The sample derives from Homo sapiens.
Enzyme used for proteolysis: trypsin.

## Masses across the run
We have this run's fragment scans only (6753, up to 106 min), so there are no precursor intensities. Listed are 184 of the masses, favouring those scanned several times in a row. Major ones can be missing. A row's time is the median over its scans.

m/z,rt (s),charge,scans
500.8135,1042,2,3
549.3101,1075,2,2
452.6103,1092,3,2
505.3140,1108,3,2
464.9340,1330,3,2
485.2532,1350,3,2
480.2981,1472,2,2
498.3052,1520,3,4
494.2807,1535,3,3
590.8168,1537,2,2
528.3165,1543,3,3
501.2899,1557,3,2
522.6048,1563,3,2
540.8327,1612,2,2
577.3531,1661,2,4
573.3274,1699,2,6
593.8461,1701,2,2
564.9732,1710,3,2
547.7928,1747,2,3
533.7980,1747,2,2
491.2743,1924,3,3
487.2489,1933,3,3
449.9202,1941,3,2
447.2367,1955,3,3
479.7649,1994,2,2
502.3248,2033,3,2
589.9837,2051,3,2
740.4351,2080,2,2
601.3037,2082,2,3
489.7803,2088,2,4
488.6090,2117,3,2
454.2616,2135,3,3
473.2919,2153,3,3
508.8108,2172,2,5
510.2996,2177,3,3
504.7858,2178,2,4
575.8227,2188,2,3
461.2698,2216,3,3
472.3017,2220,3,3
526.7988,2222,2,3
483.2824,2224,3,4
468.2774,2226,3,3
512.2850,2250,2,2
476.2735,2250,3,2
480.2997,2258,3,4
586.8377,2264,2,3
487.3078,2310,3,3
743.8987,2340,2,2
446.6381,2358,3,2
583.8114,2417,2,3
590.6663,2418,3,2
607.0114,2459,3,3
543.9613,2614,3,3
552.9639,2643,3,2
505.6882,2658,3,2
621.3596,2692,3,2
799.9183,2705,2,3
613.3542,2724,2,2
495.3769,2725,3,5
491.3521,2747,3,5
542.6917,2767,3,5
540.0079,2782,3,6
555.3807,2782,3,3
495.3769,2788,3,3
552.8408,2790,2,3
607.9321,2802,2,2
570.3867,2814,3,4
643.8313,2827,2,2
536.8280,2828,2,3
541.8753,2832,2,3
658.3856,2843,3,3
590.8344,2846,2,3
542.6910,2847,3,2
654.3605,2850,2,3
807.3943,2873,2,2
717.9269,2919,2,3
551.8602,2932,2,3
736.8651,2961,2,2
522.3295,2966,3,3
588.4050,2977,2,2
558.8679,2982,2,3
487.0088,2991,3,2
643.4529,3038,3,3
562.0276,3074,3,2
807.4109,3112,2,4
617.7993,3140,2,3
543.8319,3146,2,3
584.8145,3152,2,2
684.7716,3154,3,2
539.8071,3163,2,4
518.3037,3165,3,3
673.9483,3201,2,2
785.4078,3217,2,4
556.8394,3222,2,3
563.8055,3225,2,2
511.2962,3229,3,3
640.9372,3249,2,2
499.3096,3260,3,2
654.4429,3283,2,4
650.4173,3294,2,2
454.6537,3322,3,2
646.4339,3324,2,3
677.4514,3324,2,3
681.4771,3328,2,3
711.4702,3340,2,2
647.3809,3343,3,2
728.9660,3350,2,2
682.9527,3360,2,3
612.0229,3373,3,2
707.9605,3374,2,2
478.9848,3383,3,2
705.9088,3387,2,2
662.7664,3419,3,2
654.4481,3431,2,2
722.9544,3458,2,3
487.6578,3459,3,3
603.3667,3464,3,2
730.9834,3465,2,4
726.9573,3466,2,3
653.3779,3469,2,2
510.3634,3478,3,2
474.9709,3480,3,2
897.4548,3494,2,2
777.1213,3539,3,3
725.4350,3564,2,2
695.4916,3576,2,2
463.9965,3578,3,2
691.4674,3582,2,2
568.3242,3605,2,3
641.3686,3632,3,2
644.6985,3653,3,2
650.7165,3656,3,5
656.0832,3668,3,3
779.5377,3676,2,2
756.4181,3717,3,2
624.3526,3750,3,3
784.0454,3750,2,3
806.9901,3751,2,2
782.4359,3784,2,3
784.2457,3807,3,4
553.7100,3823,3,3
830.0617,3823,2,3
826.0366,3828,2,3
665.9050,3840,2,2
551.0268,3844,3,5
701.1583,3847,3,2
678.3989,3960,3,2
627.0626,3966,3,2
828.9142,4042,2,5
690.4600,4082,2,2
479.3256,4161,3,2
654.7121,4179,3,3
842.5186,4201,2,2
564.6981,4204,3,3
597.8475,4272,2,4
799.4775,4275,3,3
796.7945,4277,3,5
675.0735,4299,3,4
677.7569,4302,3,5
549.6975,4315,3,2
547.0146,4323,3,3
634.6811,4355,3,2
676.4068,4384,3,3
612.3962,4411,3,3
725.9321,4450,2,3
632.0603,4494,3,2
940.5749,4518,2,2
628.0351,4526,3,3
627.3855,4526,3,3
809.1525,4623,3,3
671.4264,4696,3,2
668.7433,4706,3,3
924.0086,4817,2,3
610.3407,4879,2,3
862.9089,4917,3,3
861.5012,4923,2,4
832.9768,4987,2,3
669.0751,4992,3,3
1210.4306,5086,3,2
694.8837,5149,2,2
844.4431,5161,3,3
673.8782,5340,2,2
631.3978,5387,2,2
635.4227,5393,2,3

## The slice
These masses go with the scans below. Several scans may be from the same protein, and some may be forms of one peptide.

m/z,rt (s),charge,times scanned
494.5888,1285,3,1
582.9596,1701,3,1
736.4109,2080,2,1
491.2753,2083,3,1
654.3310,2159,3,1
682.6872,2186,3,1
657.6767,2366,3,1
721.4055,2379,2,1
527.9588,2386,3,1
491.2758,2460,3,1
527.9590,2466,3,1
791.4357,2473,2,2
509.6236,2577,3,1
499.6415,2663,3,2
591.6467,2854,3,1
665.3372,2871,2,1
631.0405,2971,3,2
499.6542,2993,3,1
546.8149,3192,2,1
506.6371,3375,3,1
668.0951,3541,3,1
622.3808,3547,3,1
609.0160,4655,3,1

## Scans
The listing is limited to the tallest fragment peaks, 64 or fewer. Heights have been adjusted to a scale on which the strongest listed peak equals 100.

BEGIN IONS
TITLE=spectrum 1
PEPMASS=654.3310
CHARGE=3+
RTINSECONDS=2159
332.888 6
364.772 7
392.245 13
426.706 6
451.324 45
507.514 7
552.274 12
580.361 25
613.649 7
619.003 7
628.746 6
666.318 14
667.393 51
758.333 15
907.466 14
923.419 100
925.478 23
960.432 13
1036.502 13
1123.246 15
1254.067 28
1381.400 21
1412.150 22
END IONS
Potential peptides:
* [TMTpro]-SC[Carbamidomethyl]NEQIEESEK[TMTpro] | very high
Fragment ions:
392.245  b1
451.324  y1
552.274  b2
580.361  y2
666.318  b3
667.393  y3
907.466  y5-H2O
923.419  b5
925.478  y5
1036.502  b6

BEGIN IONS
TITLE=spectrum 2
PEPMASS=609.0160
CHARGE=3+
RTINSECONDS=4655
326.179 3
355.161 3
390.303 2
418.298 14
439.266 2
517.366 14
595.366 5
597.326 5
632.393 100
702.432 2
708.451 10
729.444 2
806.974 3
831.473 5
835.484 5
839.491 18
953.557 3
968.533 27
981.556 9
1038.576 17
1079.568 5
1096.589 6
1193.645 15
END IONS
Potential peptides:
* [TMTpro]-LVDPQEMLRLLGH | very high
Fragment ions:
326.179  y3
355.161  internal PQE
390.303  a1
418.298  b1
439.266  y4
517.366  b2
595.366  y5
597.326  y10(2+)
632.393  b3
708.451  y6
729.444  b4
806.974  b11(2+)
835.484  b12(2+)
839.491  y7
968.533  y8
1079.568  y9-NH3
1096.589  y9
1193.645  y10

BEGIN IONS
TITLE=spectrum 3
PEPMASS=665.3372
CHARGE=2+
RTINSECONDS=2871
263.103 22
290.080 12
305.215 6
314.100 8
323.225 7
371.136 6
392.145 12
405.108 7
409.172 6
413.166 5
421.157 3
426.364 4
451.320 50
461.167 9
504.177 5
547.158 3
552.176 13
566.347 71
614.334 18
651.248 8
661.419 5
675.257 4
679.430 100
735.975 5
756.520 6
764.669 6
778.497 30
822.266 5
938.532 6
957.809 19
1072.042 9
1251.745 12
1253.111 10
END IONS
Potential peptides:
* FDEC[Carbamidomethyl]VLDK[TMTpro] | very high
Fragment ions:
263.103  b2
290.080  internal EC[Carbamidomethyl]
305.215  cleaved tag
392.145  b3
405.108  internal DEC[Carbamidomethyl]
451.320  y1
504.177  internal DEC[Carbamidomethyl]V
552.176  b4
566.347  y2
651.248  b5
661.419  y3-H2O
679.430  y3
778.497  y4
938.532  y5

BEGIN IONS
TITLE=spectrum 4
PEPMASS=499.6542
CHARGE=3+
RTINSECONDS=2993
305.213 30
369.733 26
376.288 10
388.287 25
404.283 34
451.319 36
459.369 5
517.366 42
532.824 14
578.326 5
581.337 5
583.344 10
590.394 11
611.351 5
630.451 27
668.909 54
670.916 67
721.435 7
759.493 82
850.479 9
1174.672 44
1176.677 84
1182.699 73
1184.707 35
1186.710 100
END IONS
Potential peptides:
* [TMTpro]-VLLEMRK[TMTpro] | high
Fragment ions:
305.213  cleaved tag
369.733  y3(2+)
376.288  a1
404.283  b1
451.319  y1
517.366  b2
590.394  y2-NH3
630.451  b3
721.435  y3-NH3
759.493  b4
850.479  y4-NH3

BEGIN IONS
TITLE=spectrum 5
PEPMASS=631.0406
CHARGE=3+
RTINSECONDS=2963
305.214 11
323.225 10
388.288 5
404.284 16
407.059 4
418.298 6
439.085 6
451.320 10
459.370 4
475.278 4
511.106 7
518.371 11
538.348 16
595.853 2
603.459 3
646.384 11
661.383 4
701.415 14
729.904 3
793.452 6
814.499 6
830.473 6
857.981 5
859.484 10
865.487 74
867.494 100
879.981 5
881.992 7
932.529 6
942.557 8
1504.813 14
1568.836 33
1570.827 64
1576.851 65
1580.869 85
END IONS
Potential peptides:
* [TMTpro]-VNQFRQLYSK[TMTpro] | very high
Fragment ions:
305.214  cleaved tag
404.284  b1
451.320  y1
475.278  b5(2+)
538.348  y2
595.853  b7(2+)
646.384  b3
701.415  y3
793.452  b4
814.499  y4
932.529  b5-NH3
942.557  y5

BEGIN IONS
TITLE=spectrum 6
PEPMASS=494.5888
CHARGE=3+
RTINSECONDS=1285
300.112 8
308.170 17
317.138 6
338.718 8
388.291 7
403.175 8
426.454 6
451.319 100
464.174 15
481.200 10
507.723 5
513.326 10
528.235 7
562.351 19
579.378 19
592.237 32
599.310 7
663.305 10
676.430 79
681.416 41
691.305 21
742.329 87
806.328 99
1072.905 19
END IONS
Potential peptides:
* C[Carbamidomethyl]RM[Oxidation]QVDPQK[TMTpro] | very high
Fragment ions:
300.112  b2-NH3
317.138  b2
338.718  y3(2+)
451.319  y1
464.174  b3
528.235  b4-CH4SO
562.351  y2-NH3
579.378  y2
592.237  b4
663.305  a5
676.430  y3
691.305  b5
742.329  b6-CH4SO
806.328  b6

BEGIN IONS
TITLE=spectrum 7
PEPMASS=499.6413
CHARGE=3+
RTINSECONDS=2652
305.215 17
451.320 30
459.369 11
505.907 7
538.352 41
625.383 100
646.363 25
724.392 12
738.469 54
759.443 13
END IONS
Potential peptides:
* [TMTpro]-GHFLLSSK[TMTpro] | very high
Fragment ions:
305.215  cleaved tag
451.320  y1
538.352  y2
625.383  y3
646.363  b3
738.469  y4
759.443  b4

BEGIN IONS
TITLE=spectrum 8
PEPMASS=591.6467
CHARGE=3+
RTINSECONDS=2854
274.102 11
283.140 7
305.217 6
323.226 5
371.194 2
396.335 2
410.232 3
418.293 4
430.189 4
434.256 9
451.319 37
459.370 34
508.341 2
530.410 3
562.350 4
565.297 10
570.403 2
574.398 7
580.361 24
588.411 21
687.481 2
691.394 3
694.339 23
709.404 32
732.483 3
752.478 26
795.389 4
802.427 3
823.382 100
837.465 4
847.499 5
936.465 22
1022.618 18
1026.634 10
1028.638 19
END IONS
Potential peptides:
* [TMTpro]-EMEELQEEK[TMTpro] | very high
Fragment ions:
371.194  internal ELQ
410.232  y4-H2O(2+)
434.256  b1
451.319  y1
562.350  y2-H2O
565.297  b2
580.361  y2
691.394  y3-H2O
694.339  b3
709.404  y3
795.389  a4
823.382  b4
837.465  y4
936.465  b5

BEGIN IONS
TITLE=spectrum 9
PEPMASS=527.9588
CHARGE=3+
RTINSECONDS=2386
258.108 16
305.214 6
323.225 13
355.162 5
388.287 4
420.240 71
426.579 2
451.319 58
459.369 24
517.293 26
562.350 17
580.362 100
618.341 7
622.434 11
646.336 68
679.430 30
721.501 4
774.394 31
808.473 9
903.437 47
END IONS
Potential peptides:
* [TMTpro]-DPEQEVEK[TMTpro] | very high
Fragment ions:
258.108  internal EQ
305.214  cleaved tag
355.162  internal PEQ
420.240  b1
451.319  y1
517.293  b2
562.350  y2-H2O
580.362  y2
618.341  a3
646.336  b3
679.430  y3
774.394  b4
808.473  y4
903.437  b5

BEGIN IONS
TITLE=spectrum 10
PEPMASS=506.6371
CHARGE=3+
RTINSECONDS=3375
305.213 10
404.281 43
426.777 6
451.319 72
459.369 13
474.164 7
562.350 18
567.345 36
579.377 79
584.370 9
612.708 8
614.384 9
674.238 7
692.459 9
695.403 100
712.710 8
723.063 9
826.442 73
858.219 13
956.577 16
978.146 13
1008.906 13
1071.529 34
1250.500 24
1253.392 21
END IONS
Potential peptides:
* [TMTpro]-VYQMLQK[TMTpro] | very high
Fragment ions:
305.213  cleaved tag
404.281  b1
451.319  y1
562.350  y2-NH3
567.345  b2
579.377  y2
692.459  y3
695.403  b3
826.442  b4

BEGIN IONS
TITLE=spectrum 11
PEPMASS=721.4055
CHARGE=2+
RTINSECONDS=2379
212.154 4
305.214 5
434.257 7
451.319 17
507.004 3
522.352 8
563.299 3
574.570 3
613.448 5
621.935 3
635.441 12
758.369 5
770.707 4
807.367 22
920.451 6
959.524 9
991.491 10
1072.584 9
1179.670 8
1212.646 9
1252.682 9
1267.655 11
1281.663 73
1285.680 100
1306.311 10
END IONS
Potential peptides:
* [TMTpro]-EEEDLAK[TMTpro] | very high
Fragment ions:
305.214  cleaved tag
434.257  b1
451.319  y1
522.352  y2
563.299  b2
635.441  y3
807.367  b4
920.451  b5
991.491  b6

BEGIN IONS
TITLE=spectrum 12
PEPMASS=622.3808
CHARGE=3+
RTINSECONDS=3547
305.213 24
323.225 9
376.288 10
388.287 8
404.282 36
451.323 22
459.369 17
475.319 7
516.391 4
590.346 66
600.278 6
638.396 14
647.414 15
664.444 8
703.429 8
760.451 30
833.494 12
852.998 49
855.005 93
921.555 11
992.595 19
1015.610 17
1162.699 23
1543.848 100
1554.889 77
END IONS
Potential peptides:
* [TMTpro]-VADIGLAAWGRK[TMTpro] | very high
Fragment ions:
305.213  cleaved tag
376.288  a1
404.282  b1
451.323  y1
475.319  b2
590.346  b3
638.396  y9(2+)
647.414  y3-NH3
664.444  y3
703.429  b4
760.451  b5
833.494  y4-NH3
921.555  y5
992.595  y6
1015.610  b8
1162.699  y8

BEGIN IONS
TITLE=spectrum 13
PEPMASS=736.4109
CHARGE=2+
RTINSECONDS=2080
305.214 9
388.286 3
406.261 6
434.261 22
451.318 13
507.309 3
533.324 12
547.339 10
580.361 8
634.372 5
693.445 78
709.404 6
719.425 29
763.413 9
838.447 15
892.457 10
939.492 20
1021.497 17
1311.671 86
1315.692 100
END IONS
Potential peptides:
* [TMTpro]-EVTEEEK[TMTpro] | very high
Fragment ions:
305.214  cleaved tag
406.261  a1
451.318  y1
533.324  b2
580.361  y2
634.372  b3
709.404  y3
763.413  b4
838.447  y4
892.457  b5
939.492  y5
1021.497  b6

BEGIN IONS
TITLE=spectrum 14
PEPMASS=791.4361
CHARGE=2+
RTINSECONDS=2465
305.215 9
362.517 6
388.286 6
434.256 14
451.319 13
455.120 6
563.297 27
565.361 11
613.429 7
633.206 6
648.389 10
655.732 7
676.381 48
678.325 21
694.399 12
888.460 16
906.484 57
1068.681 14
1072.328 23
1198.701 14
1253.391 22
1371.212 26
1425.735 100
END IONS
Potential peptides:
* [TMTpro]-EELPDENK[TMTpro] | very high
Fragment ions:
305.215  cleaved tag
434.256  b1
451.319  y1
563.297  b2
565.361  y2
648.389  a3
676.381  b3
694.399  y3
888.460  b5
906.484  y5

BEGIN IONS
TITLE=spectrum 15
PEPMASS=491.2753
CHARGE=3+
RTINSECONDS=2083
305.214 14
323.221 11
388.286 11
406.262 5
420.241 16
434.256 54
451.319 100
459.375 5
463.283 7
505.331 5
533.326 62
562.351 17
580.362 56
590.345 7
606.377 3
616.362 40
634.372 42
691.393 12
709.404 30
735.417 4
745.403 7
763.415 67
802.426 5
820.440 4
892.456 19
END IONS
Same neutral mass as scan 13, at another charge and at about the same time. Shared peaks include scan 13's b2, b3, b4, b5, y1, y2 and y3.
Potential peptides:
* [TMTpro]-EVTEEEK[TMTpro] | very high
Fragment ions:
305.214  cleaved tag
406.262  a1
434.256  b1
451.319  y1
505.331  a2
533.326  b2
562.351  y2-H2O
580.362  y2
606.377  a3
616.362  b3-H2O
634.372  b3
691.393  y3-H2O
709.404  y3
735.417  a4
745.403  b4-H2O
763.415  b4
820.440  y4-H2O
892.456  b5

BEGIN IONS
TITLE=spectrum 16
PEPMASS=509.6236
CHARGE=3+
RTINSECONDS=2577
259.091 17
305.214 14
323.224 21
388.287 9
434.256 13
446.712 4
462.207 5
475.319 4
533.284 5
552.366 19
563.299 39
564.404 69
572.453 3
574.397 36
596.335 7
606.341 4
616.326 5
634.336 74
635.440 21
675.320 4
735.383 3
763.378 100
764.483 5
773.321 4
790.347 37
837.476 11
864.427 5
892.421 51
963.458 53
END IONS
Potential peptides:
* [TMTpro]-EEAEEALK[TMTpro] | very high
Fragment ions:
259.091  internal EE
305.214  cleaved tag
434.256  b1
563.299  b2
564.404  y2
606.341  a3
616.326  b3-H2O
634.336  b3
635.440  y3
735.383  a4
763.378  b4
764.483  y4
864.427  a5
892.421  b5
963.458  b6

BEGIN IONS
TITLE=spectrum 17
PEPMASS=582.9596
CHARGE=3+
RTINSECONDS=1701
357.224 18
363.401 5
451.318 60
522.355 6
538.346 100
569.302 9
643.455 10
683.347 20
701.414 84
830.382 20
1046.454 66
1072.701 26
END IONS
Potential peptides:
* SIRPDNM[Oxidation]SEYSK[TMTpro] | very high
Fragment ions:
357.224  b3
451.318  y1
538.346  y2
569.302  b5
683.347  b6
701.414  y3
830.382  b7
1046.454  b9

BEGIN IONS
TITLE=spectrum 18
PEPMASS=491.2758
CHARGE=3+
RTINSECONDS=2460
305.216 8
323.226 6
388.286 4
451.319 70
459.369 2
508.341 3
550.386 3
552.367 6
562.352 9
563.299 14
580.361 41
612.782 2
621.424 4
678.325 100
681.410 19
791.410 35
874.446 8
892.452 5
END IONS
Potential peptides:
* [TMTpro]-EEDLTEK[TMTpro] | high
* [TMTpro]-EDEITEK[TMTpro] | very low
The evidence is split between these peptides.
Fragment ions (top candidate):
305.216  cleaved tag
451.319  y1
562.352  y2-H2O
563.299  b2
580.361  y2
678.325  b3
681.410  y3
791.410  b4
874.446  b5-H2O
892.452  b5

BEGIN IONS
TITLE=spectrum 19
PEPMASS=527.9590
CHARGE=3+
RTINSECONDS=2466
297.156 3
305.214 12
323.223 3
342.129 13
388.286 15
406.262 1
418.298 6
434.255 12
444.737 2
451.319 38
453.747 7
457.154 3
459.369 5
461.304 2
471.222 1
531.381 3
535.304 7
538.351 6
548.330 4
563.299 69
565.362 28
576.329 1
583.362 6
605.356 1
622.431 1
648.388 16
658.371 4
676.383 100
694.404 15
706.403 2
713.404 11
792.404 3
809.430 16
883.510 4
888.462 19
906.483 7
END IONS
The same neutral mass as scan 14, in a different charge state and at about the same time. The peaks in common include scan 14's b1, b2, b3, b5, y1, y2, y3 and y5.
Potential peptides:
* [TMTpro]-EELPDENK[TMTpro] | very high
Fragment ions:
305.214  cleaved tag
342.129  internal PDE
406.262  a1
434.255  b1
444.737  y5-H2O(2+)
451.319  y1
453.747  y5(2+)
535.304  a2
548.330  y2-NH3
563.299  b2
565.362  y2
648.388  a3
658.371  b3-H2O
676.383  b3
694.404  y3
792.404  y4-NH3
809.430  y4
888.462  b5
906.483  y5

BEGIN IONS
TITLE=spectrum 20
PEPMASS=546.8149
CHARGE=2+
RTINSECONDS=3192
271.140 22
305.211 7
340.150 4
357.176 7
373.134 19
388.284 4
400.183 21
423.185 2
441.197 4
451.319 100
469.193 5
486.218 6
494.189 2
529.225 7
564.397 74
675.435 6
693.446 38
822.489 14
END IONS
Potential peptides:
* NGVEEIK[TMTpro] | high
Fragment ions:
271.140  b3
400.183  b4
451.319  y1
529.225  b5
675.435  y3-H2O
693.446  y3
822.489  y4

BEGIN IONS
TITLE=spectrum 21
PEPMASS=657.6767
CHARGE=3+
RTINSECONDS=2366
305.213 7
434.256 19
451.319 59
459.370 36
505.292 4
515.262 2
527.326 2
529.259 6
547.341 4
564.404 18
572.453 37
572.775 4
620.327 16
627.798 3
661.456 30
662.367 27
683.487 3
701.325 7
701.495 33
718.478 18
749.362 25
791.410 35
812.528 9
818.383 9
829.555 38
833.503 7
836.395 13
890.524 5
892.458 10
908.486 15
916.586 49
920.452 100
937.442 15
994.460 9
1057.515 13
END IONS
Potential peptides:
* [TMTpro]-EADESTGSGDGPIK[TMTpro] | very high
Fragment ions:
305.213  cleaved tag
434.256  b1
451.319  y1
505.292  b2
564.404  y2
661.456  y3
718.478  y4
749.362  b4
818.383  b5-H2O
833.503  y5
836.395  b5
890.524  y6
937.442  b6
994.460  b7

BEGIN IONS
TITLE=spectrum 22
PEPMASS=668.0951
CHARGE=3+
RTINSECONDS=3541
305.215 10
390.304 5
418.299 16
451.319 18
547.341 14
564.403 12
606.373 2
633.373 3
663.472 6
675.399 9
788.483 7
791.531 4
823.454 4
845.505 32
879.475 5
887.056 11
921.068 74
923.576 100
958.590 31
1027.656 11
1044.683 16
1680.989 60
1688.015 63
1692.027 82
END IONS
Potential peptides:
* [TMTpro]-LEQLGIPRQVLK[TMTpro] | very high
Fragment ions:
305.215  cleaved tag
390.304  a1
418.299  b1
451.319  y1
547.341  b2
564.403  y2
606.373  b8(2+)
663.472  y3
675.399  b3
788.483  b4
791.531  y4
845.505  b5
958.590  b6
1027.656  y6-NH3
1044.683  y6

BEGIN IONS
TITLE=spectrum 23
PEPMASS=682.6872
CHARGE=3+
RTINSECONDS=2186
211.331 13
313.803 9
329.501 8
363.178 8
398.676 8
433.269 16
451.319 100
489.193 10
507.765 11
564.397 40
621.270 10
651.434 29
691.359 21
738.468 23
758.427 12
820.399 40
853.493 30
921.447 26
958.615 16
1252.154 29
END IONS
Potential peptides:
* [TMTpro]-QEEETSGQDSSLK[TMTpro] | very high
Fragment ions:
433.269  b1
451.319  y1
564.397  y2
651.434  y3
691.359  b3
738.468  y4
820.399  b4
853.493  y5
921.447  b5

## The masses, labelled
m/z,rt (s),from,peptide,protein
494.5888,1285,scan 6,C[Carbamidomethyl]RM[Oxidation]QVDPQK[TMTpro],SLC25A3
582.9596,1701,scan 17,SIRPDNM[Oxidation]SEYSK[TMTpro],HDAC1 (or a close relative)
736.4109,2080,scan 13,[TMTpro]-EVTEEEK[TMTpro],HDAC1
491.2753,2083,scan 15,[TMTpro]-EVTEEEK[TMTpro],HDAC1
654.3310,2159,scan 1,[TMTpro]-SC[Carbamidomethyl]NEQIEESEK[TMTpro],SCAF11
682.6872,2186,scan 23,[TMTpro]-QEEETSGQDSSLK[TMTpro],SCAF11
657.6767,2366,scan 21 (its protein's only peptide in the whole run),[TMTpro]-EADESTGSGDGPIK[TMTpro],CLGN (rests on one peptide)
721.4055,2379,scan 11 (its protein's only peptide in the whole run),[TMTpro]-EEEDLAK[TMTpro],STAM (rests on one peptide)
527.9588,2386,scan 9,[TMTpro]-DPEQEVEK[TMTpro],SRRT
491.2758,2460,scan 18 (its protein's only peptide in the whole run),[TMTpro]-EEDLTEK[TMTpro],CBS (rests on one peptide)
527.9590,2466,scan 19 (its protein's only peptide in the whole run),[TMTpro]-EELPDENK[TMTpro],CAVIN2 (rests on one peptide)
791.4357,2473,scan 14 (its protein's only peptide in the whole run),[TMTpro]-EELPDENK[TMTpro],CAVIN2 (rests on one peptide)
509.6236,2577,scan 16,[TMTpro]-EEAEEALK[TMTpro],SRRT
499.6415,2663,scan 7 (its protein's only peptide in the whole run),[TMTpro]-GHFLLSSK[TMTpro],TRIM21 (rests on one peptide)
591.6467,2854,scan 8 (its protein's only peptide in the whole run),[TMTpro]-EMEELQEEK[TMTpro],ZEB1 (rests on one peptide)
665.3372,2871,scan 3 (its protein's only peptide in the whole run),FDEC[Carbamidomethyl]VLDK[TMTpro],NDUFA8 (rests on one peptide)
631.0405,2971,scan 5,[TMTpro]-VNQFRQLYSK[TMTpro],PSMD1
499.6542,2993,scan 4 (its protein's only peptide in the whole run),[TMTpro]-VLLEMRK[TMTpro],PTPN1 (rests on one peptide)
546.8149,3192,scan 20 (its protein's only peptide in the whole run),NGVEEIK[TMTpro],ROCK1 (rests on one peptide)
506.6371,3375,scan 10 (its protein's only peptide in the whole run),[TMTpro]-VYQMLQK[TMTpro],RIPK1 (rests on one peptide)
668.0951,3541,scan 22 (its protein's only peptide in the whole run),[TMTpro]-LEQLGIPRQVLK[TMTpro],ARHGAP1 (rests on one peptide)
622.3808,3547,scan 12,[TMTpro]-VADIGLAAWGRK[TMTpro],AHCY
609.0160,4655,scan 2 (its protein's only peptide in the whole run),[TMTpro]-LVDPQEMLRLLGH,FDXR (rests on one peptide)

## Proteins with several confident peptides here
- Scans 1 and 23: 2 peptides of Protein SCAF11 (SCAF11, Q99590). These scans cover residues 449-459 and 1179-1191 of its 1463 residues.
- Scans 9 and 16: 2 peptides of Serrate RNA effector molecule homolog (SRRT, Q9BXP5). These scans cover residues 384-391 and 692-699 of its 876 residues.
- Scans 13, 15 and 17: 2 peptides of Histone deacetylase 1 (HDAC1, Q13547). These scans cover residues 78-89 and 458-464 of its 482 residues. 1 of the peptides could also come from a close relative.